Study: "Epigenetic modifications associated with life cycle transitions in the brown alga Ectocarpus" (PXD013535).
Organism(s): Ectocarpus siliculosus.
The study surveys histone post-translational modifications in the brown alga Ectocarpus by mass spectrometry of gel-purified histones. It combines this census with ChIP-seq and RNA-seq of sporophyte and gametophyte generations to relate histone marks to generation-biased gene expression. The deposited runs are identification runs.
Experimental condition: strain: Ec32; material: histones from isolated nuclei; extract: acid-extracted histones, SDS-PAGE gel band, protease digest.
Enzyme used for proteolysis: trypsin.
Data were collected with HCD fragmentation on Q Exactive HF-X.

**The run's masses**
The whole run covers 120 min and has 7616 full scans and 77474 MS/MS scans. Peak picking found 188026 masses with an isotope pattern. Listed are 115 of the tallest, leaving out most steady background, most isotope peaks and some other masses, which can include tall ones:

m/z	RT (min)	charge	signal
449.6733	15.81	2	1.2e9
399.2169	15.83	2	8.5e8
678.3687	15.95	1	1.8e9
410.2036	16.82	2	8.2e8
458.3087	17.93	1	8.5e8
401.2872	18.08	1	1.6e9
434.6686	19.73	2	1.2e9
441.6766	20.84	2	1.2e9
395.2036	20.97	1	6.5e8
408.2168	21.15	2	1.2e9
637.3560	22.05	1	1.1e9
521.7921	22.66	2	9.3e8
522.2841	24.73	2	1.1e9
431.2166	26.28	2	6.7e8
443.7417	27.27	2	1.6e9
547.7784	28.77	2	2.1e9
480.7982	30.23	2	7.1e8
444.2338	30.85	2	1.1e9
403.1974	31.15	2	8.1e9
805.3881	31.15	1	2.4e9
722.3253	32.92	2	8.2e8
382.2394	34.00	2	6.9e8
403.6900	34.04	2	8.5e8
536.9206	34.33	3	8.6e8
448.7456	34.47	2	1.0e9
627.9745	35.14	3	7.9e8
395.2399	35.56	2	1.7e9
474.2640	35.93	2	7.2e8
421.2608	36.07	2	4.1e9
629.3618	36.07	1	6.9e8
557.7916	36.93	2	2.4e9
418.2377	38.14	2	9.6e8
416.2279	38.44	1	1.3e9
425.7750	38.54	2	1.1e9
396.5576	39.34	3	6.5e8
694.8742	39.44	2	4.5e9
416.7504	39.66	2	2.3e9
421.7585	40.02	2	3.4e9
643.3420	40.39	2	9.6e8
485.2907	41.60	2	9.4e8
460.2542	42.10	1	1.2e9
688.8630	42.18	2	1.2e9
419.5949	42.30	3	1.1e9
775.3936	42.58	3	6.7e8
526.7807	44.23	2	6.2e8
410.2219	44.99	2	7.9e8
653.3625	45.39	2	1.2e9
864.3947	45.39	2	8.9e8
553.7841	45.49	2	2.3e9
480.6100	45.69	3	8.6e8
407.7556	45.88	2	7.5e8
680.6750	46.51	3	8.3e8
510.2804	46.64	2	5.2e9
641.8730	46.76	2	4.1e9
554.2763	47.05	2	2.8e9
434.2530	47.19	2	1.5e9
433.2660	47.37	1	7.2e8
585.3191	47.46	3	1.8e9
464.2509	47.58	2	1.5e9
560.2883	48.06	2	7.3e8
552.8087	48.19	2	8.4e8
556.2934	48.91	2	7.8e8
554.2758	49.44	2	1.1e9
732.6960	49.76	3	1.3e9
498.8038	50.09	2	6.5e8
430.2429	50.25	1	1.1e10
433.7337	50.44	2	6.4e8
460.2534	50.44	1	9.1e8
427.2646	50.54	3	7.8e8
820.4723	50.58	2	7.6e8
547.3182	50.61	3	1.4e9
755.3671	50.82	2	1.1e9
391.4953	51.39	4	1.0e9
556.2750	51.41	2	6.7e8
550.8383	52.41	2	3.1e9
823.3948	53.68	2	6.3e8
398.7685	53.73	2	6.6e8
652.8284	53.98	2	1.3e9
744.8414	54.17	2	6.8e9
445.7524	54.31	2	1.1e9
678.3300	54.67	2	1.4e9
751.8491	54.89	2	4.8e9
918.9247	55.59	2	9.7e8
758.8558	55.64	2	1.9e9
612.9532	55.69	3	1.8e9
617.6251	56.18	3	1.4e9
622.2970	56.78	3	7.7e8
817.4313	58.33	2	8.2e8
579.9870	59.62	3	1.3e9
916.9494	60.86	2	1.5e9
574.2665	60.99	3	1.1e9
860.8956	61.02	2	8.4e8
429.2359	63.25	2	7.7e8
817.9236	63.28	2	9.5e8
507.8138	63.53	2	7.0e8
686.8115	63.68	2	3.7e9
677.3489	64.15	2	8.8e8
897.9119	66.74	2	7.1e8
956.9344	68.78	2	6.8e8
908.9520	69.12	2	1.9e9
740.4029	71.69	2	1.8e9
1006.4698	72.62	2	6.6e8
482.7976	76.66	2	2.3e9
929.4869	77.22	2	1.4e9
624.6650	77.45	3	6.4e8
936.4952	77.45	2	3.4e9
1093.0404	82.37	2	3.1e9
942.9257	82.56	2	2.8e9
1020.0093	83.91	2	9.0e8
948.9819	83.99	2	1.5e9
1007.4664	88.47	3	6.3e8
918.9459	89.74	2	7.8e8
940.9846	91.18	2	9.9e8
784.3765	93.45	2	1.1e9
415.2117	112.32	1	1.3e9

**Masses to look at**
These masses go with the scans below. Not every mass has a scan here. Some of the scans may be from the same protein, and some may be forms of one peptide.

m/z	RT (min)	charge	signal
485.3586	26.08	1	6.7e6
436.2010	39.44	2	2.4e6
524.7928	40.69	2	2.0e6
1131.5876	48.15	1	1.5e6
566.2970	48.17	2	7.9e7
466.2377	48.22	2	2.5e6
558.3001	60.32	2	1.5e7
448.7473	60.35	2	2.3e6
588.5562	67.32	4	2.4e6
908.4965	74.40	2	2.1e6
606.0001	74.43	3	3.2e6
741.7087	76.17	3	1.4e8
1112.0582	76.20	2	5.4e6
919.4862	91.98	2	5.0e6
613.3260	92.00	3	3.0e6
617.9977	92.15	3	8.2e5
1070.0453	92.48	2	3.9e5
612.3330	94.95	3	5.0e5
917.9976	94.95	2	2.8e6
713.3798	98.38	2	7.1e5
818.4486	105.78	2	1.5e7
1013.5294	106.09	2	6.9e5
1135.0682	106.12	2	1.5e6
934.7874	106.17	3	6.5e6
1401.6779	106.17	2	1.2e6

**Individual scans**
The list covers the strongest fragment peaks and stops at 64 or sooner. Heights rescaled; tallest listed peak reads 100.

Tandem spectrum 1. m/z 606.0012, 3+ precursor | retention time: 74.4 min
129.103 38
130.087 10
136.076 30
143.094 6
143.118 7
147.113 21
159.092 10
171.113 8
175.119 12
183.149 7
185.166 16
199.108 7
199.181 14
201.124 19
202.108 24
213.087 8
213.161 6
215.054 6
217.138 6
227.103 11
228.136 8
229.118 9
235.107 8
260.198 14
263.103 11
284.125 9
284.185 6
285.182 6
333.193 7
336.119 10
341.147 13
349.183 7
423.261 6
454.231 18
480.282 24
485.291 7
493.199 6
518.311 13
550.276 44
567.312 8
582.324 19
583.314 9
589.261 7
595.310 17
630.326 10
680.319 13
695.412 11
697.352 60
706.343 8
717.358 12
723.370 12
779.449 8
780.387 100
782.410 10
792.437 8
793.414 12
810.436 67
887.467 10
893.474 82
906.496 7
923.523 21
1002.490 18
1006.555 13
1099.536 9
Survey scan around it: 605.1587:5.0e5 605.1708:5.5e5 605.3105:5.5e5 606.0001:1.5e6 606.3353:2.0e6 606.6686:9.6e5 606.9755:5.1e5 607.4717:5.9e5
Best candidate: DLKPENLLLGQDGYLK - 99%
From: cGMP-dependent protein kinase (Esi_0090_0003, D8LTW0)
Assignments:
147.11 y1 +K
260.20 y2 +L
423.26 y3 +Y
480.28 y4 +G
595.31 y5 +D
723.37 y6 +Q
780.39 y7 +G
893.47 y8 +L
1006.56 y9 +L
229.12 b2 +DL
583.31 b5 +KPE
697.35 b6 +N
349.18 b6(2+)
810.44 b7 +L
923.52 b8 +L
129.10 y1-H2O
130.09 y1-NH3
706.34 y6-NH3
793.41 b7-NH3
906.50 b8-NH3
201.12 a2
143.12 int LG-CO
171.11 int LG
199.11 int PE-CO
227.10 int PE
228.14 int NL
336.12 int DGY
341.15 int PEN
454.23 int PENL
567.31 int PENLL
136.08 imm(Y)

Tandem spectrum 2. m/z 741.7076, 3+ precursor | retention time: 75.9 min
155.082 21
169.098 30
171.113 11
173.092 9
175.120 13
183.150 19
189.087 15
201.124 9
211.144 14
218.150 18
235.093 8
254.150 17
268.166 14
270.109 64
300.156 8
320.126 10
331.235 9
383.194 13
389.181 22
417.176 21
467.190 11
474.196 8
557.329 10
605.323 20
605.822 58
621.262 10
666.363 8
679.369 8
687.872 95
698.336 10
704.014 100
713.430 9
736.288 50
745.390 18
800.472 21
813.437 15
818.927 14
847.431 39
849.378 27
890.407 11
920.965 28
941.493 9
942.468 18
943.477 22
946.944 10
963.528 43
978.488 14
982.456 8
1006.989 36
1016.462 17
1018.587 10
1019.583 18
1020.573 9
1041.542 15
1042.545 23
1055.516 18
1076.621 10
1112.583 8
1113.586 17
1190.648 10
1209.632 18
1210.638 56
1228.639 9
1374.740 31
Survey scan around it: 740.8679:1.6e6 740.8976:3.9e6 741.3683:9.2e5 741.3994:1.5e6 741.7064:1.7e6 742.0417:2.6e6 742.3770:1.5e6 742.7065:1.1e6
Best candidate: IPGDFGFDPSNLYSRPELAK - 99%
From: Light harvesting complex protein (LHCP34, D7FWB9)
Assignments:
218.15 y2 +AK
331.24 y3 +L
557.33 y5 +PE
713.43 y6 +R
963.53 y8 +YS
1190.65 y10 +NL
1374.74 y12 +PS
687.87 y12(2+)
745.39 y13(2+) +D
818.93 y14(2+) +F
847.43 y15(2+) +G
920.97 y16(2+) +F
978.49 y17(2+) +D
1006.99 y18(2+) +G
1055.52 y19(2+) +P
704.01 y19(3+)
211.14 b2 +IP
268.17 b3 +G
383.19 b4 +D
849.38 b8
946.94 b17(2+)
201.12 y2-NH3
183.15 a2
270.11 int PGD
320.13 int GDF
417.18 int PGDF
467.19 int DFGF
474.20 int PGDFG

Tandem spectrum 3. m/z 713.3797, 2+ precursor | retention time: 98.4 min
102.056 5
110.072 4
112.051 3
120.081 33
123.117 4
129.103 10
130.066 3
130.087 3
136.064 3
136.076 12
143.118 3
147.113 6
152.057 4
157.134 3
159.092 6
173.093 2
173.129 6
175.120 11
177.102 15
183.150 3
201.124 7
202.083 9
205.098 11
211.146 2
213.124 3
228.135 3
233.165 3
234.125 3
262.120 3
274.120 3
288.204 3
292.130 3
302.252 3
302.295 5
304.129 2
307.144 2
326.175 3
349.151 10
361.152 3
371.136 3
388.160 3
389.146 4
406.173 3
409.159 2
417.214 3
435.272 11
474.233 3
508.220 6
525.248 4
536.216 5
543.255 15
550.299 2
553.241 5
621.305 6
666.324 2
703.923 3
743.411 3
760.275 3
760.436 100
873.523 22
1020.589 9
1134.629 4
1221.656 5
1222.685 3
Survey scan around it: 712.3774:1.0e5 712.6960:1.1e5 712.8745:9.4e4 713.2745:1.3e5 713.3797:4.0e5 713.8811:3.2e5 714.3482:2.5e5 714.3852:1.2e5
Best candidate: GFSNFIPLDFLR - 99%
From: Light harvesting complex protein (LHCP34, D7FWB9)
Assignments:
175.12 y1 +R
288.20 y2 +L
435.27 y3 +F
550.30 y4 +D
760.44 y6 +PL
873.52 y7 +I
1020.59 y8 +F
1134.63 y9 +N
1221.66 y10 +S
205.10 b2 +GF
292.13 b3 +S
406.17 b4 +N
553.24 b5 +F
666.32 b6 +I
743.41 y6-NH3
274.12 b3-H2O
388.16 b4-H2O
389.15 b4-NH3
536.22 b5-NH3
177.10 a2
525.25 a5
183.15 int IP-CO
202.08 int SN
211.15 int IP
234.13 int NF-CO
262.12 int NF
349.15 int FSN
120.08 imm(F)

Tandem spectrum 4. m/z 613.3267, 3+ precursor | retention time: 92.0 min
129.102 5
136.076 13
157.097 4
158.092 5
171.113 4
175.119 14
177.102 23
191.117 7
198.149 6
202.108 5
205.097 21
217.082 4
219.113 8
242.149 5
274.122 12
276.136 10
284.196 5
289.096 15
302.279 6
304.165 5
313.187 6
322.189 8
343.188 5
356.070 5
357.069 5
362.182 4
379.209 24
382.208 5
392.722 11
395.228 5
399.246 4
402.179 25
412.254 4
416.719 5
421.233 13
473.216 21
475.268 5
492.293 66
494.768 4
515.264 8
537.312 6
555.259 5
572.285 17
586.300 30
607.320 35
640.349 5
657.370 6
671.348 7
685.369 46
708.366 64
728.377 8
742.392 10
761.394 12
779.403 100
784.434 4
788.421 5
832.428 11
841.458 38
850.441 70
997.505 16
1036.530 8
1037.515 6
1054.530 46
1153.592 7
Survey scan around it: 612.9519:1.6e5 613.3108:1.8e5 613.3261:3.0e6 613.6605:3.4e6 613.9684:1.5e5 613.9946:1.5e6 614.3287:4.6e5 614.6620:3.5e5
Best candidate: IC[+57.0215]QLAVVGFAATDLGFR - 99%
From: Light harvesting complex protein (LHCP34, D7FWB9)
Assignments:
175.12 y1 +R
322.19 y2 +F
379.21 y3 +G
492.29 y4 +L
607.32 y5 +D
304.17 y5(2+)
708.37 y6 +T
779.40 y7 +A
850.44 y8 +A
997.51 y9 +F
1054.53 y10 +G
1153.59 y11 +V
274.12 b2 +IC[+57.0215]
402.18 b3 +Q
515.26 b4 +L
586.30 b5 +A
685.37 b6 +V
784.43 b7 +V
841.46 b8 +G
158.09 y1-NH3
362.18 y3-NH3
475.27 y4-NH3
761.39 y7-H2O
832.43 y8-H2O
416.72 y8-H2O(2+)
657.37 a6
129.10 int VG-CO
157.10 int VG
171.11 int AV
177.10 int GF-CO
191.12 int FA-CO
205.10 int GF
217.08 int TD
219.11 int FA
242.15 int QL
276.14 int GFA
284.20 int LAV
289.10 int C[+57.0215]Q
313.19 int QLA
412.25 int QLAV
473.22 int C[+57.0215]QLA

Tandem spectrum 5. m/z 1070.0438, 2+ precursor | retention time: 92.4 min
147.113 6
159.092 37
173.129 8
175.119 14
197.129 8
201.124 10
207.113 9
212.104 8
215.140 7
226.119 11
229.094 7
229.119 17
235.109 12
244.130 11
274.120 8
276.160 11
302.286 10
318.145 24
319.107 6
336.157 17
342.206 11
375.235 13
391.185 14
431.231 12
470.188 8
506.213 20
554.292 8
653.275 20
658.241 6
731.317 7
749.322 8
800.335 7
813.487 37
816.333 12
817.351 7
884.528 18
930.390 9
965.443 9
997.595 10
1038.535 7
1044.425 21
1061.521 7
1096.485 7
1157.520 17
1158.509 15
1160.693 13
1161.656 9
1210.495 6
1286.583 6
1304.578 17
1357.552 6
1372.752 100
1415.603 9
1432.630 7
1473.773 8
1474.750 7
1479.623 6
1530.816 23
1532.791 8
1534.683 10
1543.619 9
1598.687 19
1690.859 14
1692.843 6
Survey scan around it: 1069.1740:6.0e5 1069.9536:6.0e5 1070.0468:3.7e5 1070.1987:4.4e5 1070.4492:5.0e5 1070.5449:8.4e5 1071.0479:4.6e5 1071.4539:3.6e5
Best candidate: SFTLC[+57.0215]GTPDYLAPELVLSR - 99%
From: cGMP-dependent protein kinase (Esi_0090_0003, D8LTW0)
Assignments:
175.12 y1 +R
375.24 y3 +LS
813.49 y7
884.53 y8 +A
997.60 y9 +L
1372.75 y12 +PDY
1473.77 y13 +T
1530.82 y14 +G
1690.86 y15 +C[+57.0215]
235.11 b2 +SF
336.16 b3 +T
318.15 b3-H2O
431.23 b4-H2O
749.32 b7-H2O
1534.68 b14-H2O
207.11 a2
1061.52 precursor-NH3(2+)
173.13 int LS-CO
197.13 int TL-H2O
201.12 int LS
215.14 int TL
274.12 int LC[+57.0215]
319.11 int C[+57.0215]GT
342.21 int ELV

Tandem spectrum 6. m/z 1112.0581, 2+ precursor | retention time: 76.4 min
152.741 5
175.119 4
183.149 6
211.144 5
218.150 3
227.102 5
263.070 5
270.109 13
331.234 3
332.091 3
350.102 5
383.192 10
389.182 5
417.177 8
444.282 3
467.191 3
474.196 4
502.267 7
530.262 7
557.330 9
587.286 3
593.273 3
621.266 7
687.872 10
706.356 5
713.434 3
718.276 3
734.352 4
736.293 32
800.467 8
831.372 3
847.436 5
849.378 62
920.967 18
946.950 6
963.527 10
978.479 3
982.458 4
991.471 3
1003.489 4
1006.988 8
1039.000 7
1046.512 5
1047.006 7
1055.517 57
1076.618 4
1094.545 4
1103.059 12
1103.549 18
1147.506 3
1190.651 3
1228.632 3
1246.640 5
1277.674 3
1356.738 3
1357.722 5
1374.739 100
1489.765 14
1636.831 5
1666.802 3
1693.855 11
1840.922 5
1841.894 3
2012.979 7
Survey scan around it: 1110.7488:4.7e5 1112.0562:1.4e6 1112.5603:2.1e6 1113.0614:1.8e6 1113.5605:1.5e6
The same neutral mass as scan 2, in a different charge state and at about the same time. Recurring here: scan 2's y10, y12, y12(2+), y15(2+), y16(2+), y17(2+), y18(2+) and y19(2+).
Best candidate: IPGDFGFDPSNLYSRPELAK - 99%
From: Light harvesting complex protein (LHCP34, D7FWB9)
Assignments:
218.15 y2 +AK
331.23 y3 +L
557.33 y5 +PE
713.43 y6 +R
800.47 y7 +S
963.53 y8 +Y
1076.62 y9 +L
1190.65 y10 +N
1277.67 y11 +S
1374.74 y12 +P
687.87 y12(2+)
1489.77 y13 +D
1636.83 y14 +F
1693.86 y15 +G
847.44 y15(2+)
1840.92 y16 +F
920.97 y16(2+)
978.48 y17(2+) +D
2012.98 y18 +G
1006.99 y18(2+)
1055.52 y19(2+) +P
211.14 b2 +IP
383.19 b4 +GD
530.26 b5 +F
587.29 b6 +G
734.35 b7 +F
849.38 b8 +D
1147.51 b11 +PSN
1666.80 b15
946.95 b17(2+) +PE
1003.49 b18(2+) +L
1039.00 b19(2+) +A
1356.74 y12-H2O
1357.72 y12-NH3
1046.51 y19-H2O(2+)
1047.01 y19-NH3(2+)
831.37 b8-H2O
183.15 a2
502.27 a5
706.36 a7
1103.06 precursor-H2O(2+)
1103.55 precursor-NH3(2+)
227.10 int PE
270.11 int PGD
417.18 int PGDF
467.19 int DFGF
474.20 int PGDFG
621.27 int PGDFGF

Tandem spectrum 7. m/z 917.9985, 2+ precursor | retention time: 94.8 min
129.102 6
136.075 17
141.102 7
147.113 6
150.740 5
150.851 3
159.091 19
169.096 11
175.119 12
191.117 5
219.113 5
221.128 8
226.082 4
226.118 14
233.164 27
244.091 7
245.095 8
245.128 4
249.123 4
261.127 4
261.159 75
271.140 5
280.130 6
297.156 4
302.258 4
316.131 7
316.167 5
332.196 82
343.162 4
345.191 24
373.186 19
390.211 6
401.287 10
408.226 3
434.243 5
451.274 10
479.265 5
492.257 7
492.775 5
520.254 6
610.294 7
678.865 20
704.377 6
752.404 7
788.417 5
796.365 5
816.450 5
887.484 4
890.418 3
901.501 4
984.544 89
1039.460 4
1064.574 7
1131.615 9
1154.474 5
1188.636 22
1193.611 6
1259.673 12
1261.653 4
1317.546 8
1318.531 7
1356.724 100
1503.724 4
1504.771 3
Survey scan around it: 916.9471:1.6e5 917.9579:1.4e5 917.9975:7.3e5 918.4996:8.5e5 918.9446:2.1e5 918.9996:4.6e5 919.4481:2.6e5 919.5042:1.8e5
Best candidate: FLAFPAGFPATAQDLIR - 99%
From: cGMP-dependent protein kinase (Esi_0090_0003, D8LTW0)
Assignments:
175.12 y1 +R
401.29 y3 +LI
816.45 y7
887.48 y8 +A
984.54 y9 +P
492.78 y9(2+)
1131.62 y10 +F
1188.64 y11 +G
1259.67 y12 +A
1356.72 y13 +P
678.87 y13(2+)
752.40 y14(2+) +F
261.16 b2 +FL
332.20 b3 +A
479.27 b4 +F
704.38 b7 +PAG
233.16 a2
141.10 int PA-CO
169.10 int PA
191.12 int AF-CO
219.11 int AF
226.12 int PAG
244.09 int QD
245.13 int FP
316.17 int AFP
373.19 int FPAG

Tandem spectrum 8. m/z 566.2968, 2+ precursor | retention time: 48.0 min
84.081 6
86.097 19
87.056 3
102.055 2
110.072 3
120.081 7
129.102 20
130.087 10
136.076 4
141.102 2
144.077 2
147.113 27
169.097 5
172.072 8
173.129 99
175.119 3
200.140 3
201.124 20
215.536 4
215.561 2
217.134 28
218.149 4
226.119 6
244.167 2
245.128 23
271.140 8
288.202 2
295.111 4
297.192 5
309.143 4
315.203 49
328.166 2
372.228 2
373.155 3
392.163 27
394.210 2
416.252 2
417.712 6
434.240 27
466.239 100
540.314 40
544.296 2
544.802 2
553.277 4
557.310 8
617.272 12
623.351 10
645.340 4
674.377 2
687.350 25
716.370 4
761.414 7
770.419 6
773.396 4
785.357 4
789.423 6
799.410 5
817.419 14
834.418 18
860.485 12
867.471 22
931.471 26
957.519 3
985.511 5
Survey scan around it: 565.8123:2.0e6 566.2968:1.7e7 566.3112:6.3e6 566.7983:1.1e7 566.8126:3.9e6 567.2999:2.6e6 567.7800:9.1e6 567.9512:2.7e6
Best candidate: SLPFM[+15.9949]PQPAK - 99%
From: Light harvesting complex protein (LHCP34, D7FWB9)
Assignments:
147.11 y1 +K
218.15 y2 +A
315.20 y3 +P
540.31 y5 +PQ
687.35 y6 +M[+15.9949]
834.42 y7 +F
417.71 y7(2+)
931.47 y8 +P
466.24 y8(2+)
201.12 b2 +SL
129.10 y1-H2O
130.09 y1-NH3
200.14 y2-H2O
297.19 y3-H2O
623.35 y6-CH4SO
770.42 y7-CH4SO
867.47 y8-CH4SO
434.24 y8-CH4SO(2+)
173.13 a2
141.10 int PA-CO
169.10 int PA
217.13 int PF-CO
226.12 int PQ
245.13 int PF
295.11 int FM[+15.9949]
373.16 int M[+15.9949]PQ
392.16 int PFM[+15.9949]
394.21 int PQPA
617.27 int PFM[+15.9949]PQ
84.08 imm(K-NH3)
86.10 imm(L/I)
120.08 imm(F)

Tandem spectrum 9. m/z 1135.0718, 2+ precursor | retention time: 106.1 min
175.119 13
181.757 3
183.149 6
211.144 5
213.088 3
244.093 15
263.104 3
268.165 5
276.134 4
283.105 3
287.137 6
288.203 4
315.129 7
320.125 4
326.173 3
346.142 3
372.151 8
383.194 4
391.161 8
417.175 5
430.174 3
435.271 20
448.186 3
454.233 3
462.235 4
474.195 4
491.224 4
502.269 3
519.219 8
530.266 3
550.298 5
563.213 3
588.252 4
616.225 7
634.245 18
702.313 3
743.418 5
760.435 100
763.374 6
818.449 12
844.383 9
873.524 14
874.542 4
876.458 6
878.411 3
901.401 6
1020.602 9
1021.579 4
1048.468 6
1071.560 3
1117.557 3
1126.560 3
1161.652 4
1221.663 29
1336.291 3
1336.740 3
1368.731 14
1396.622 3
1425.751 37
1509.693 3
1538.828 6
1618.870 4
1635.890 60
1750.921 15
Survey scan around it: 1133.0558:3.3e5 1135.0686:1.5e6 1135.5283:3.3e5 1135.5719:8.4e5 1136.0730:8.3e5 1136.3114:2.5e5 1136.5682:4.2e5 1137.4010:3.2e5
Compared with scan 3, the neutral mass is about 843.38 Da heavier. Recurring here: scan 3's y1, y2, y3, y4, y6, y7 and y10. Shifted by that mass: that scan's b2 to 1048.47 (b11 here), b5 to 1396.62 (b14 here), b6 to 1509.69 (b15 here).
Best candidate: AGDAGFDPLGFSNFIPLDFLR - 99%
From: Light harvesting complex protein (LHCP34, D7FWB9)
Assignments:
175.12 y1 +R
288.20 y2 +L
435.27 y3 +F
550.30 y4 +D
760.44 y6 +PL
873.52 y7 +I
1221.66 y10 +SNF
1368.73 y11 +F
1425.75 y12 +G
1538.83 y13 +L
1635.89 y14 +P
818.45 y14(2+)
1750.92 y15 +D
244.09 b3 +AGD
315.13 b4 +A
372.15 b5 +G
519.22 b6 +F
634.25 b7 +D
844.38 b9 +PL
901.40 b10 +G
1048.47 b11 +F
1396.62 b14 +SNF
1509.69 b15 +I
1618.87 y14-NH3
287.14 a4
491.22 a6
1126.56 precursor-NH3(2+)
183.15 int PL-CO
211.14 int PL
213.09 int DP
263.10 int FD
268.17 int PLG
276.13 int AGF
320.13 int GFD
326.17 int DPL
383.19 int DPLG
391.16 int DAGF
417.18 int GFDP
462.24 int SNFI
502.27 int PLGFS

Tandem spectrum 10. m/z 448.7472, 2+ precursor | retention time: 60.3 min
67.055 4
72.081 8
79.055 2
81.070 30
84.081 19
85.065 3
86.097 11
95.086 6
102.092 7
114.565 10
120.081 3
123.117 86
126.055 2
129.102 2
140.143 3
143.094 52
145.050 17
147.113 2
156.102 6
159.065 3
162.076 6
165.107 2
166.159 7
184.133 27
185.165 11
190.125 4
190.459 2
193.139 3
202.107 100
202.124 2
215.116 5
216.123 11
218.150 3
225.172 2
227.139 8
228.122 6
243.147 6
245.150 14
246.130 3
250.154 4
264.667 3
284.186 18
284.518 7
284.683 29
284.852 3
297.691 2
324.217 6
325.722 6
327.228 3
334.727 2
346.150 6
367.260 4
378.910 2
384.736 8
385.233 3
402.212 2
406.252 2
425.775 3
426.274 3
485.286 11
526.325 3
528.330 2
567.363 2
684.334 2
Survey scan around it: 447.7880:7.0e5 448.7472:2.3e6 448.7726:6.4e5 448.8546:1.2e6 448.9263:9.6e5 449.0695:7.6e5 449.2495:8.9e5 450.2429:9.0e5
Best candidate: VIDFGFAK - 90%
From: cGMP-dependent protein kinase (Esi_0090_0003, D8LTW0)
Assignments:
147.11 y1 +K
218.15 y2 +A
684.33 y6
129.10 y1-H2O
185.17 a2
72.08 imm(V)
84.08 imm(K-NH3)
86.10 imm(L/I)
120.08 imm(F)

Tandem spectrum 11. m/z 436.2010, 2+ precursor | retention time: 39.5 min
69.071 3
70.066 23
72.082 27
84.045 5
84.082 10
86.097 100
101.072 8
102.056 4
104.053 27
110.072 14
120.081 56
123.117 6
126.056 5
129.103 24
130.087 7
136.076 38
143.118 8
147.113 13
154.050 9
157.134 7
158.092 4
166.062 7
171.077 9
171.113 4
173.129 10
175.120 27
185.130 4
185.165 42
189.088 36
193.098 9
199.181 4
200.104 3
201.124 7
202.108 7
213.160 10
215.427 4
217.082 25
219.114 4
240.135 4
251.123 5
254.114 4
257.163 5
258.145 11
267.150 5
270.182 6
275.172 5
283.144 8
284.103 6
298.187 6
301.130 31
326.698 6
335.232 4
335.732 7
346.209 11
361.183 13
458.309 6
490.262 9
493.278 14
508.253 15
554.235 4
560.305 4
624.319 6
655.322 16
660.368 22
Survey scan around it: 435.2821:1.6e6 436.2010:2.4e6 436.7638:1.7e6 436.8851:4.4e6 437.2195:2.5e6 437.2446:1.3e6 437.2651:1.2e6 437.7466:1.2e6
Best candidate: SEFFGER - 45%
From: cGMP-dependent protein kinase (Esi_0090_0003, D8LTW0), if the peptide is right
Assignments:
175.12 y1 +R
361.18 y3 +GE
508.25 y4 +F
655.32 y5 +F
217.08 b2 +SE
158.09 y1-NH3
189.09 a2
84.05 imm(E-H2O)
102.06 imm(E)
120.08 imm(F)

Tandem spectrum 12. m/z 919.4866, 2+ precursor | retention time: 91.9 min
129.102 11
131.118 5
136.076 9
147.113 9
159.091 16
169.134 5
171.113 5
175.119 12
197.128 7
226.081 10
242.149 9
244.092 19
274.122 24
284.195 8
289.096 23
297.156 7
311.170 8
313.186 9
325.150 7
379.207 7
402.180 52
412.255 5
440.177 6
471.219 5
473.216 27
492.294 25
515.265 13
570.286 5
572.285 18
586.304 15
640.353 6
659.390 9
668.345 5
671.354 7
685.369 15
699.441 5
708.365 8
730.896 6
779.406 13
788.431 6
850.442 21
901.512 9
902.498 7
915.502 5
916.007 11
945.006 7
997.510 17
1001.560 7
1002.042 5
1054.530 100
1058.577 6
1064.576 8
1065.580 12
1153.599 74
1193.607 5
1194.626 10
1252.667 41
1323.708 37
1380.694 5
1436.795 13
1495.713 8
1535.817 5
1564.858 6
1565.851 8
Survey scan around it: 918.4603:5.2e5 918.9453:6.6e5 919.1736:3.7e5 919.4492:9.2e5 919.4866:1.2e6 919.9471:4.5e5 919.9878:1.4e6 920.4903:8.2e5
The same neutral mass as scan 4, in a different charge state and at about the same time. Recurring here: that scan's y3, y4, y6, y7, y8, y9, y10 and y11.
Best candidate: IC[+57.0215]QLAVVGFAATDLGFR - 99%
From: Light harvesting complex protein (LHCP34, D7FWB9)
Assignments:
175.12 y1 +R
379.21 y3 +GF
492.29 y4 +L
708.37 y6 +TD
779.41 y7 +A
850.44 y8 +A
997.51 y9 +F
1054.53 y10 +G
1153.60 y11 +V
1252.67 y12 +V
1323.71 y13 +A
1436.80 y14 +L
1564.86 y15 +Q
274.12 b2 +IC[+57.0215]
402.18 b3 +Q
515.27 b4 +L
586.30 b5 +A
685.37 b6 +V
668.35 b6-NH3
171.11 int AV
242.15 int QL
284.20 int LAV
289.10 int C[+57.0215]Q
313.19 int QLA
412.26 int QLAV
473.22 int C[+57.0215]QLA
1565.85 y15 M+1
Apparently also in the isolation window: ENVDWEYLEGAWVVK, 2+, precursor 918.95. Ions: y1 147.11, b2 244.09, y6 659.39, y7 788.43, y8 901.51, y9 1064.58

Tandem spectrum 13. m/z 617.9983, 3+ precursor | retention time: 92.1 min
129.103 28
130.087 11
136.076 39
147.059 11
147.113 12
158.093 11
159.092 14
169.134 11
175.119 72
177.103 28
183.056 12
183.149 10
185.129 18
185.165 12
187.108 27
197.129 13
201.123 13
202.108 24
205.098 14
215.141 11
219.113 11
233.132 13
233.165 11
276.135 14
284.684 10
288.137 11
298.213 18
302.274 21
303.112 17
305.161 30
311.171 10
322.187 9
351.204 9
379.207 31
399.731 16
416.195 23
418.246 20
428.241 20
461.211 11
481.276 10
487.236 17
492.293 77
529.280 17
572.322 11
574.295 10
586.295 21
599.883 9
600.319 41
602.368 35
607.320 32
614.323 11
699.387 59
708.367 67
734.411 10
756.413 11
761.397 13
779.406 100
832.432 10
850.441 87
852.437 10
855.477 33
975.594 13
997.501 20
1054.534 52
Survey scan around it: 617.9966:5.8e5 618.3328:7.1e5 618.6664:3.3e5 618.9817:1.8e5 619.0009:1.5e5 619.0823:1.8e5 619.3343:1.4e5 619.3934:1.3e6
Relative to scan 12, this peptide measures about 14.01 Da heavier. Shared peaks include scan 12's y1, y3, y4, y6, y7, y8, y9 and y10. Moved by the same mass: scan 12's b2 to 288.14, b3 to 416.20, b4 to 529.28, b5 to 600.32, b6 to 699.39.
Best candidate: IC[+71.0371]QLAVVGFAATDLGFR - 70%
From: Light harvesting complex protein (LHCP34, D7FWB9), if the peptide is right
Assignments:
175.12 y1 +R
322.19 y2 +F
379.21 y3 +G
492.29 y4 +L
607.32 y5 +D
708.37 y6 +T
779.41 y7 +A
850.44 y8 +A
997.50 y9 +F
1054.53 y10 +G
288.14 b2 +IC[+71.0371]
416.20 b3 +Q
529.28 b4 +L
600.32 b5 +A
699.39 b6 +V
855.48 b8 +VG
158.09 y1-NH3
305.16 y2-NH3
761.40 y7-H2O
832.43 y8-H2O
572.32 a5
177.10 int GF-CO
185.13 int LA
205.10 int GF
219.11 int FA
276.14 int GFA
303.11 int C[+71.0371]Q
487.24 int C[+71.0371]QLA

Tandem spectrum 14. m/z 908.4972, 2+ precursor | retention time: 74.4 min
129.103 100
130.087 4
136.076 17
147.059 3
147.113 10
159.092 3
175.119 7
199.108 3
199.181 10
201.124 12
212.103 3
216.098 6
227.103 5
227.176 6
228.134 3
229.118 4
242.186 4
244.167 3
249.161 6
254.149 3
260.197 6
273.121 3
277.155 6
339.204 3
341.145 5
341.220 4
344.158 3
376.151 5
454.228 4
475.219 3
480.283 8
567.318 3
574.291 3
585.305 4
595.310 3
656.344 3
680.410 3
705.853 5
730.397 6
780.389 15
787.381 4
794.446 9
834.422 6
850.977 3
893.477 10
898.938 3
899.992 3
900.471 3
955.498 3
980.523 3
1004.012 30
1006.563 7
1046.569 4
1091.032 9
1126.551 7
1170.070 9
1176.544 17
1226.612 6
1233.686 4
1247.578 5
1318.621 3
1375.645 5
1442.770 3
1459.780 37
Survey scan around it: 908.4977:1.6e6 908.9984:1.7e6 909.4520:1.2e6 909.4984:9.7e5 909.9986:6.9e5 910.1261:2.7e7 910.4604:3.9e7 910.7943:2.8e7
Same neutral mass as scan 1, at another charge and at about the same time. Shared peaks include scan 1's b2, y1, y2, y4, y5, y7, y8 and y9.
Best candidate: DLKPENLLLGQDGYLK - 99%
From: cGMP-dependent protein kinase (Esi_0090_0003, D8LTW0)
Assignments:
147.11 y1 +K
260.20 y2 +L
480.28 y4 +GY
595.31 y5 +D
780.39 y7 +GQ
893.48 y8 +L
1006.56 y9 +L
1233.69 y11 +NL
1459.78 y13 +PE
730.40 y13(2+)
794.45 y14(2+) +K
850.98 y15(2+) +L
229.12 b2 +DL
129.10 y1-H2O
130.09 y1-NH3
242.19 y2-H2O
1442.77 y13-NH3
339.20 b3-H2O
201.12 a2
899.99 precursor-NH3(2+)
341.15 int PEN
454.23 int PENL
567.32 int PENLL
136.08 imm(Y)
Apparently also in the isolation window: LINTGAAPEYMAYQFK, 2+, precursor 908.95. Ions: b2 227.18, b3 341.22, y4 585.31, y5 656.34, y6 787.38, y9 1176.54, y10 1247.58, y11 1318.62, y12 1375.65

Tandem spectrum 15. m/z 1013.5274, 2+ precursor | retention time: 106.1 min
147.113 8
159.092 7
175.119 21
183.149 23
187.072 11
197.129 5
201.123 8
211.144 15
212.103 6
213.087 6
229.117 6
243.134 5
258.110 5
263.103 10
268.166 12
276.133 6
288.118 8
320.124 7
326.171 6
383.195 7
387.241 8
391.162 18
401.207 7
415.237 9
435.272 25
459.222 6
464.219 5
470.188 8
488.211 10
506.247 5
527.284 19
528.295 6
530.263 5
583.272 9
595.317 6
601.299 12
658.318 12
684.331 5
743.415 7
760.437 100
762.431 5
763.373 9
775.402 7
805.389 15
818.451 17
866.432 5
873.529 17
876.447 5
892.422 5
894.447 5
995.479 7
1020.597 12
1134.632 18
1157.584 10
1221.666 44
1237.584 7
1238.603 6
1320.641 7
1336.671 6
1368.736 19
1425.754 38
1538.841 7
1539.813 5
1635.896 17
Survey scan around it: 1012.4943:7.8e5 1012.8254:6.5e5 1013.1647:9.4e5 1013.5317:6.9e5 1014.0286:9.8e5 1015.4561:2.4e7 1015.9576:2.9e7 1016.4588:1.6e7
Against scan 9, the neutral mass is about 243.09 Da lighter. The two peak together, so the shorter may have broken off the longer in the ion source. Shared peaks include scan 9's y6, y7, y10, y11, y12, y13, y14 and y14(2+). Shifted by that mass: that scan's b6 to 276.13 (b3 here), b7 to 391.16 (b4 here), b9 to 601.30 (b6 here), b10 to 658.32 (b7 here), b11 to 805.39 (b8 here).
Best candidate: AGFDPLGFSNFIPLDFLR - 99%
From: Light harvesting complex protein (LHCP34, D7FWB9)
Assignments:
175.12 y1 +R
435.27 y3 +FL
760.44 y6 +PLD
873.53 y7 +I
1020.60 y8 +F
1134.63 y9 +N
1221.67 y10 +S
1368.74 y11 +F
1425.75 y12 +G
1538.84 y13 +L
1635.90 y14 +P
818.45 y14(2+)
276.13 b3 +AGF
391.16 b4 +D
488.21 b5 +P
601.30 b6 +L
658.32 b7 +G
805.39 b8 +F
892.42 b9 +S
743.42 y6-NH3
183.15 int PL-CO
201.12 int LD-CO
211.14 int PL
213.09 int DP
229.12 int LD
263.10 int FD
268.17 int PLG
320.12 int GFD
326.17 int DPL
383.20 int DPLG
415.24 int PLGF

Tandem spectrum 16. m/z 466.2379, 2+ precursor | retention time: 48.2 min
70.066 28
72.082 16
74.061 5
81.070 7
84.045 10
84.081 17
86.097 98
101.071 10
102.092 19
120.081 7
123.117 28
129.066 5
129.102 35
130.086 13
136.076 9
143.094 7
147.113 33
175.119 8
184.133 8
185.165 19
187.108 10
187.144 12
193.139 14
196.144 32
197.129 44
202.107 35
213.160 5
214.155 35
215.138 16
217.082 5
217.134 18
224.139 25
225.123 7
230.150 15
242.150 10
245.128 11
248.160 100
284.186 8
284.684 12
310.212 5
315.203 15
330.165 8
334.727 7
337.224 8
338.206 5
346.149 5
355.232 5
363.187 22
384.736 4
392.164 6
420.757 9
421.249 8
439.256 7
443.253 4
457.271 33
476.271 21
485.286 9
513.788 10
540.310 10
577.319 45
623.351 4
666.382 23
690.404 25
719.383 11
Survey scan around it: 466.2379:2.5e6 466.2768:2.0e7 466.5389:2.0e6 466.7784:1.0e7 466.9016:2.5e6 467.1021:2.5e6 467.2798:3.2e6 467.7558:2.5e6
Against scan 8, this peptide measures about 200.12 Da lighter. Shared peaks include scan 8's y1, y3 and y5.
Best candidate: PFM[+15.9949]PQPAK - 65%
From: Light harvesting complex protein (LHCP34, D7FWB9), if the peptide is right
Assignments:
147.11 y1 +K
315.20 y3 +PA
540.31 y5 +PQ
245.13 b2 +PF
392.16 b3 +M[+15.9949]
129.10 y1-H2O
130.09 y1-NH3
623.35 y6-CH4SO
217.13 a2
70.07 imm(P)
84.05 imm(Q-NH3)
84.08 imm(K-NH3)
101.07 imm(Q)
120.08 imm(F)

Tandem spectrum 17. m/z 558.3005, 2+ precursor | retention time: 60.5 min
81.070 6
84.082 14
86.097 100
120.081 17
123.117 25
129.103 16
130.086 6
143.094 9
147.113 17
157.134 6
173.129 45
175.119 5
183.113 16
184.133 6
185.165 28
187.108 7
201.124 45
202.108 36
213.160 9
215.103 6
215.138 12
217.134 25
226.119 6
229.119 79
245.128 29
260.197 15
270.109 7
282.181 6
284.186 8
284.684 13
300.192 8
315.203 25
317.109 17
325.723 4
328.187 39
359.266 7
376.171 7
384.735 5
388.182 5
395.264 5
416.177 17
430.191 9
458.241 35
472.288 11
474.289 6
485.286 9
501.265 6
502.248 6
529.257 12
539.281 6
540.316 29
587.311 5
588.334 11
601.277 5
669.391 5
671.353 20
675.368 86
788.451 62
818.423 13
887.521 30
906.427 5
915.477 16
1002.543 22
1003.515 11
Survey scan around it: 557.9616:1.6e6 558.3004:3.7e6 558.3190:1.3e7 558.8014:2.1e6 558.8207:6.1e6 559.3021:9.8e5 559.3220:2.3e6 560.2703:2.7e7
Against scan 8, the neutral mass is about 15.99 Da lighter. Recurring here: scan 8's b2, y1, y3 and y5. Moved by the same mass, divided by the ion's charge: that scan's y6 to 671.35, y7 to 818.42, y8 to 915.48, y8(2+) to 458.24.
Best candidate: SLPFMPQPAK - 99%
From: Light harvesting complex protein (LHCP34, D7FWB9)
Assignments:
147.11 y1 +K
315.20 y3 +PA
540.32 y5 +PQ
671.35 y6 +M
818.42 y7 +F
915.48 y8 +P
458.24 y8(2+)
201.12 b2 +SL
129.10 y1-H2O
130.09 y1-NH3
183.11 b2-H2O
173.13 a2
376.17 int PFM
601.28 int PFMPQ
84.08 imm(K-NH3)
86.10 imm(L/I)
120.08 imm(F)
Apparently also in the isolation window: LDVISNDVLK, 2+, precursor 558.32. Ions: b2 229.12, y2 260.20, b3 328.19, y3 359.27, y4 474.29, y5 588.33, y6 675.37, y7 788.45, y8 887.52, y9 1002.54

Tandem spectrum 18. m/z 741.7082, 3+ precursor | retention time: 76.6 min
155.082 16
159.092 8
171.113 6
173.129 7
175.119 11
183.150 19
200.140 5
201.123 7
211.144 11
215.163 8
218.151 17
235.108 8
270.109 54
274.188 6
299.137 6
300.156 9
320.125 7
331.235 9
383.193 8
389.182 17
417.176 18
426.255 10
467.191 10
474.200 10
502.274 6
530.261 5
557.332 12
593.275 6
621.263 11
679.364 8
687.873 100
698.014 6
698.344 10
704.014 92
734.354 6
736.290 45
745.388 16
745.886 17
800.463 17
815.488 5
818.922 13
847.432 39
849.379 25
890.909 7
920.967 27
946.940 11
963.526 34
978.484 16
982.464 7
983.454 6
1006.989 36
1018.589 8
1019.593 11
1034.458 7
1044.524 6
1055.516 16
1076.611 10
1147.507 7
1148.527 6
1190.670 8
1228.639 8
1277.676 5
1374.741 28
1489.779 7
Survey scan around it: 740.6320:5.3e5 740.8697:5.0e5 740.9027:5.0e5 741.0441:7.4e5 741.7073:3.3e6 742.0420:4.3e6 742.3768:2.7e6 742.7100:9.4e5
The same neutral mass as scan 6, in a different charge state and at about the same time. Recurring here: scan 6's y12, y12(2+), y13, y15(2+), y16(2+), y17(2+), y18(2+) and y19(2+).
Best candidate: IPGDFGFDPSNLYSRPELAK - 99%
From: Light harvesting complex protein (LHCP34, D7FWB9)
Assignments:
218.15 y2 +AK
331.24 y3 +L
557.33 y5 +PE
800.46 y7 +SR
963.53 y8 +Y
1076.61 y9 +L
1277.68 y11 +SN
1374.74 y12 +P
687.87 y12(2+)
1489.78 y13 +D
745.39 y13(2+)
818.92 y14(2+) +F
847.43 y15(2+) +G
920.97 y16(2+) +F
978.48 y17(2+) +D
1006.99 y18(2+) +G
1055.52 y19(2+) +P
704.01 y19(3+)
211.14 b2 +IP
383.19 b4 +GD
530.26 b5 +F
734.35 b7 +GF
849.38 b8 +D
1147.51 b11 +PSN
946.94 b17(2+)
200.14 y2-H2O
201.12 y2-NH3
679.36 y12-NH3(2+)
183.15 a2
155.08 int PG
270.11 int PGD
299.14 int PSN
320.13 int GDF
417.18 int PGDF
467.19 int DFGF
474.20 int PGDFG
621.26 int PGDFGF
745.89 y13(2+) M+1

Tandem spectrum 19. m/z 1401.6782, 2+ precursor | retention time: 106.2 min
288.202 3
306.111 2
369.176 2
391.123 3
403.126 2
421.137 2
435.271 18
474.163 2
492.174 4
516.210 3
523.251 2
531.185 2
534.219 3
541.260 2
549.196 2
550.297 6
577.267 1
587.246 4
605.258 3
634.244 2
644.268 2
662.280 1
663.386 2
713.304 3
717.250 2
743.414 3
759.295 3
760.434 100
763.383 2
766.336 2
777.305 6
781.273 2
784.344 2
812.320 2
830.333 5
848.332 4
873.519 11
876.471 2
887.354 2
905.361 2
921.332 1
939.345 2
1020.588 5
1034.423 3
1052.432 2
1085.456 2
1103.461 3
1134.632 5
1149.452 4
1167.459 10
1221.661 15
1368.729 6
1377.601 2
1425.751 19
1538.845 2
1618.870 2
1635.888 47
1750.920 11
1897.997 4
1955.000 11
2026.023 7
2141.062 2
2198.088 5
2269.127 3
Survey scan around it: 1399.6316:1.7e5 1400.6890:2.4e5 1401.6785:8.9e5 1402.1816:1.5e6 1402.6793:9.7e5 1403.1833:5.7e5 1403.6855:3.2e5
Against scan 9, this peptide measures about 533.21 Da heavier. The peaks in common include scan 9's y6, y7, y10, y11, y12, y13, y14 and y15. Shifted by that mass: scan 9's b3 to 777.31 (b8 here), b5 to 905.36 (b10 here), b6 to 1052.43 (b11 here), b7 to 1167.46 (b12 here), b9 to 1377.60 (b14 here).
Best candidate: LDGTM[+15.9949]AGDAGFDPLGFSNFIPLDFLR - 99%
From: Light harvesting complex protein (LHCP34, D7FWB9)
Assignments:
288.20 y2 +LR
435.27 y3 +F
550.30 y4 +D
663.39 y5 +L
760.43 y6 +P
873.52 y7 +I
1020.59 y8 +F
1134.63 y9 +N
1221.66 y10 +S
1368.73 y11 +F
1425.75 y12 +G
1538.85 y13 +L
1635.89 y14 +P
1750.92 y15 +D
1898.00 y16 +F
1955.00 y17 +G
2026.02 y18 +A
2141.06 y19 +D
2198.09 y20 +G
2269.13 y21 +A
534.22 b5
605.26 b6 +A
662.28 b7 +G
777.31 b8 +D
905.36 b10 +AG
1052.43 b11 +F
1167.46 b12 +D
1377.60 b14 +PL
743.41 y6-NH3
1618.87 y14-NH3
369.18 b4-H2O
516.21 b5-H2O
541.26 b6-CH4SO
587.25 b6-H2O
644.27 b7-H2O
713.30 b8-CH4SO
759.30 b8-H2O
784.34 b9-CH4SO
830.33 b9-H2O
887.35 b10-H2O
1034.42 b11-H2O
1103.46 b12-CH4SO
1149.45 b12-H2O
577.27 a6
306.11 int GTM[+15.9949]
421.14 int DGTM[+15.9949]

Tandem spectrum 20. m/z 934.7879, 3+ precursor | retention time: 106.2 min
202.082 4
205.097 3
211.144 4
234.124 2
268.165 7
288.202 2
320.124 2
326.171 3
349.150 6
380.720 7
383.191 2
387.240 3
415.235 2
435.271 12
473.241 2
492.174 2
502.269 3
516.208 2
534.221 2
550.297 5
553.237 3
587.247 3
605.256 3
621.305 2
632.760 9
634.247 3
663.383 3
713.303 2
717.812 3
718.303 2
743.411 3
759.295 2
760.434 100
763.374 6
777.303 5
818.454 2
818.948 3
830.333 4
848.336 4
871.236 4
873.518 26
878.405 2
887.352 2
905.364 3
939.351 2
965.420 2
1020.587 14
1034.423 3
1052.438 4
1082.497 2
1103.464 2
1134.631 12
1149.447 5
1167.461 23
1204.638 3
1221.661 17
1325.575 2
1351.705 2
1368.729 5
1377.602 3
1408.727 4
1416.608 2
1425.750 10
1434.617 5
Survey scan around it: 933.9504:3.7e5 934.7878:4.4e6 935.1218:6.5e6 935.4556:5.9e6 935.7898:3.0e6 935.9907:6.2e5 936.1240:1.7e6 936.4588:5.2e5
The same neutral mass as scan 19, at another charge and at about the same time. Recurring here: that scan's y5, y6, y7, y8, y9, y10, y11 and y12.
Best candidate: LDGTM[+15.9949]AGDAGFDPLGFSNFIPLDFLR - 99%
From: Light harvesting complex protein (LHCP34, D7FWB9)
Assignments:
288.20 y2 +LR
435.27 y3 +F
550.30 y4 +D
663.38 y5 +L
760.43 y6 +P
380.72 y6(2+)
873.52 y7 +I
1020.59 y8 +F
1134.63 y9 +N
1221.66 y10 +S
1368.73 y11 +F
1425.75 y12 +G
818.45 y14(2+) +PL
534.22 b5
605.26 b6 +A
777.30 b8 +GD
848.34 b9 +A
905.36 b10 +G
1052.44 b11 +F
1167.46 b12 +D
1377.60 b14 +PL
1434.62 b15 +G
743.41 y6-NH3
1204.64 y10-NH3
1351.71 y11-NH3
1408.73 y12-NH3
516.21 b5-H2O
587.25 b6-H2O
759.30 b8-H2O
830.33 b9-H2O
887.35 b10-H2O
1034.42 b11-H2O
1103.46 b12-CH4SO
1149.45 b12-H2O
1416.61 b15-H2O
202.08 int SN
205.10 int GF
211.14 int PL
268.17 int PLG
320.12 int GFD
326.17 int DPL
349.15 int FSN
383.19 int DPLG
415.24 int PLGF
473.24 int FDPL
502.27 int PLGFS

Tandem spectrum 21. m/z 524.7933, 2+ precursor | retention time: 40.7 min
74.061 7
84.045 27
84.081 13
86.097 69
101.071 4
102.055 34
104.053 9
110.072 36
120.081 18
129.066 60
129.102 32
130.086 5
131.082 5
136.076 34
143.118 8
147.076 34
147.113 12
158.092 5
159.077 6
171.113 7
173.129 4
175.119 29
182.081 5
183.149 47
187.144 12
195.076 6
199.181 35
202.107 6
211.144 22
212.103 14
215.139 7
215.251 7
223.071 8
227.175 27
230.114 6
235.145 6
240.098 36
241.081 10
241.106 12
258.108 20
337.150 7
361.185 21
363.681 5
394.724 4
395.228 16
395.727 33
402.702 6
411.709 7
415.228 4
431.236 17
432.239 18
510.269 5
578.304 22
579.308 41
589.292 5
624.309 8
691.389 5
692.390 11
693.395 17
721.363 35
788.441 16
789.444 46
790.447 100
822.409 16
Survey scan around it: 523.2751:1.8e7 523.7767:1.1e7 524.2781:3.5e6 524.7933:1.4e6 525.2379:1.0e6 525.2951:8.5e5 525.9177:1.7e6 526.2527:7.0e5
Best candidate: LLTPNATYR - 99%
From: cGMP-dependent protein kinase (Esi_0090_0003, D8LTW0)
Assignments:
175.12 y1 +R
510.27 y4 +ATY
624.31 y5 +N
721.36 y6 +P
361.19 y6(2+)
822.41 y7 +T
411.71 y7(2+)
227.18 b2 +LL
158.09 y1-NH3
402.70 y7-H2O(2+)
693.40 b7-H2O
199.18 a2
74.06 imm(T)
86.10 imm(L/I)
136.08 imm(Y)
Apparently also in the isolation window: EQPLFANAR, 2+, precursor 523.28. Ions: b2 258.11, y4 431.24, y5 578.30, y6 691.39, y7 788.44

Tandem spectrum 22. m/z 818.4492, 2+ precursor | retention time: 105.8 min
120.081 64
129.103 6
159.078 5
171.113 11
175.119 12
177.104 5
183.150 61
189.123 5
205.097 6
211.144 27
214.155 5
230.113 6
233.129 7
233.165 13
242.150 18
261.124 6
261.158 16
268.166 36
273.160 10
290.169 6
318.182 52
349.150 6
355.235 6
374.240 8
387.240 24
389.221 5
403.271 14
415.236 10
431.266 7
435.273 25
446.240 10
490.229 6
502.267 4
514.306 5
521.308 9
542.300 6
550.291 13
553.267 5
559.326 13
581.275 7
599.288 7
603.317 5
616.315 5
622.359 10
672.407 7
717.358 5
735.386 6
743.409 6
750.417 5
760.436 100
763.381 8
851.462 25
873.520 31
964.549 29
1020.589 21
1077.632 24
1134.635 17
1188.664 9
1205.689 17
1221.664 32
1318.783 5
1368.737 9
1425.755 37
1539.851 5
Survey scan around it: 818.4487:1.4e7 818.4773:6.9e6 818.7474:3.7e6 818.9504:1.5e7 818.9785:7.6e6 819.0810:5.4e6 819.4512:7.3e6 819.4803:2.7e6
Compared with scan 3, this peptide measures about 210.14 Da heavier. Shared peaks include scan 3's y1, y3, y6, y7, y8, y9 and y10. Moved by the same mass: that scan's b2 to 415.24 (b4 here), b3 to 502.27 (b5 here), b4 to 616.32 (b6 here), b5 to 763.38 (b7 here).
Best candidate: PLGFSNFIPLDFLR - 99%
From: Light harvesting complex protein (LHCP34, D7FWB9)
Assignments:
175.12 y1 +R
435.27 y3 +FL
760.44 y6 +PLD
873.52 y7 +I
1020.59 y8 +F
1134.64 y9 +N
1221.66 y10 +S
1368.74 y11 +F
1425.76 y12 +G
211.14 b2 +PL
268.17 b3 +G
415.24 b4 +F
502.27 b5 +S
616.32 b6 +N
763.38 b7 +F
743.41 y6-NH3
599.29 b6-NH3
183.15 a2
387.24 a4
735.39 a7
171.11 int LG
177.10 int GF-CO
205.10 int GF
233.17 int FI-CO
261.16 int FI
318.18 int LGF
349.15 int FSN
120.08 imm(F)

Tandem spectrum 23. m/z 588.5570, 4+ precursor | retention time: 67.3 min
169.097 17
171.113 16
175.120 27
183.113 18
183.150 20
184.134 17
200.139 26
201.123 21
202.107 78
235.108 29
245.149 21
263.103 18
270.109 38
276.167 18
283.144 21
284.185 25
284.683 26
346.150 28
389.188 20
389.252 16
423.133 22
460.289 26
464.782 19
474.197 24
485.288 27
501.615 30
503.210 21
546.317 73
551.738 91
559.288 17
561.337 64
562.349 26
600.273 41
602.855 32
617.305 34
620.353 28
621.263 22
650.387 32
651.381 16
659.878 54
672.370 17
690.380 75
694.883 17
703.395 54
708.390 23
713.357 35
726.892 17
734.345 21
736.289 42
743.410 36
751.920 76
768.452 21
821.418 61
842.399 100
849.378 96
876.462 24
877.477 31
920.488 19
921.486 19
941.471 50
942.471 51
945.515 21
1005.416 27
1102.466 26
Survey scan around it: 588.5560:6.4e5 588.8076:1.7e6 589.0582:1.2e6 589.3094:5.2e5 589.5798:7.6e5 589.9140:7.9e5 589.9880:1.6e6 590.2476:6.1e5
Compared with scan 18, this peptide measures about 128.10 Da heavier. Recurring here: that scan's b7 and b8. Moved by the same mass, divided by the ion's charge: scan 18's y12(2+) to 751.92 (y13(2+) here).
Best candidate: IPGDFGFDPSNLYSRPELAKK - 90%
From: Light harvesting complex protein (LHCP34, D7FWB9)
Assignments:
464.78 y8(2+)
546.32 y9(2+) +Y
602.86 y10(2+) +L
659.88 y11(2+) +N
703.40 y12(2+) +S
751.92 y13(2+) +P
501.62 y13(3+)
734.35 b7
849.38 b8 +D
694.88 y12-NH3(2+)
743.41 y13-NH3(2+)
183.15 a2
270.11 int PGD
474.20 int PGDFG
621.26 int PGDFGF

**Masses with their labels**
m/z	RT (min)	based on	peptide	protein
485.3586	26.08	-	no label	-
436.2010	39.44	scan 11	SEFFGER (only a guess)	cGMP-dependent protein kinase (D8LTW0), if the peptide is right
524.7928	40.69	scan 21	LLTPNATYR	cGMP-dependent protein kinase (D8LTW0)
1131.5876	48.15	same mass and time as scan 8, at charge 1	SLPFM[+15.9949]PQPAK	LHCP34
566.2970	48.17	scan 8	SLPFM[+15.9949]PQPAK	LHCP34
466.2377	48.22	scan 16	PFM[+15.9949]PQPAK (uncertain)	LHCP34, if the peptide is right
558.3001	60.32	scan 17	SLPFMPQPAK	LHCP34
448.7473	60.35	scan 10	VIDFGFAK	cGMP-dependent protein kinase (D8LTW0)
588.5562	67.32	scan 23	IPGDFGFDPSNLYSRPELAKK	LHCP34
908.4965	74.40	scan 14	DLKPENLLLGQDGYLK	cGMP-dependent protein kinase (D8LTW0)
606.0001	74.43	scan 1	DLKPENLLLGQDGYLK	cGMP-dependent protein kinase (D8LTW0)
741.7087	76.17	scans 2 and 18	IPGDFGFDPSNLYSRPELAK	LHCP34
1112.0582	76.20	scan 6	IPGDFGFDPSNLYSRPELAK	LHCP34
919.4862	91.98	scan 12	IC[+57.0215]QLAVVGFAATDLGFR	LHCP34
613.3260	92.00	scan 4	IC[+57.0215]QLAVVGFAATDLGFR	LHCP34
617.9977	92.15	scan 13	IC[+71.0371]QLAVVGFAATDLGFR (uncertain)	LHCP34, if the peptide is right
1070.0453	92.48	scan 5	SFTLC[+57.0215]GTPDYLAPELVLSR	cGMP-dependent protein kinase (D8LTW0)
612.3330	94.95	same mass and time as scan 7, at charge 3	FLAFPAGFPATAQDLIR	cGMP-dependent protein kinase (D8LTW0)
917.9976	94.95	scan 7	FLAFPAGFPATAQDLIR	cGMP-dependent protein kinase (D8LTW0)
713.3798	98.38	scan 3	GFSNFIPLDFLR	LHCP34
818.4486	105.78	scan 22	PLGFSNFIPLDFLR	LHCP34
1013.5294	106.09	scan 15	AGFDPLGFSNFIPLDFLR	LHCP34
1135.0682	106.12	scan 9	AGDAGFDPLGFSNFIPLDFLR	LHCP34
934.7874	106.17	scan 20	LDGTM[+15.9949]AGDAGFDPLGFSNFIPLDFLR	LHCP34
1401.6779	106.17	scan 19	LDGTM[+15.9949]AGDAGFDPLGFSNFIPLDFLR	LHCP34

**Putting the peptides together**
- Scans 1, 5, 7, 10, 14 and 21: 5 peptides of cGMP-dependent protein kinase (Esi_0090_0003, D8LTW0). These scans cover residues 213-236, 250-268, 311-327 and 329-337 of its 448 residues. Scan 11 may belong here too.
- Scans 2, 3, 4, 6, 8, 9, 12, 15, 17, 18, 19, 20, 22 and 23: 9 peptides of Light harvesting complex protein (LHCP34, D7FWB9). These scans cover residues 43-78, 87-103 and 154-174 of its 211 residues. Scans 13 and 16 may belong here too.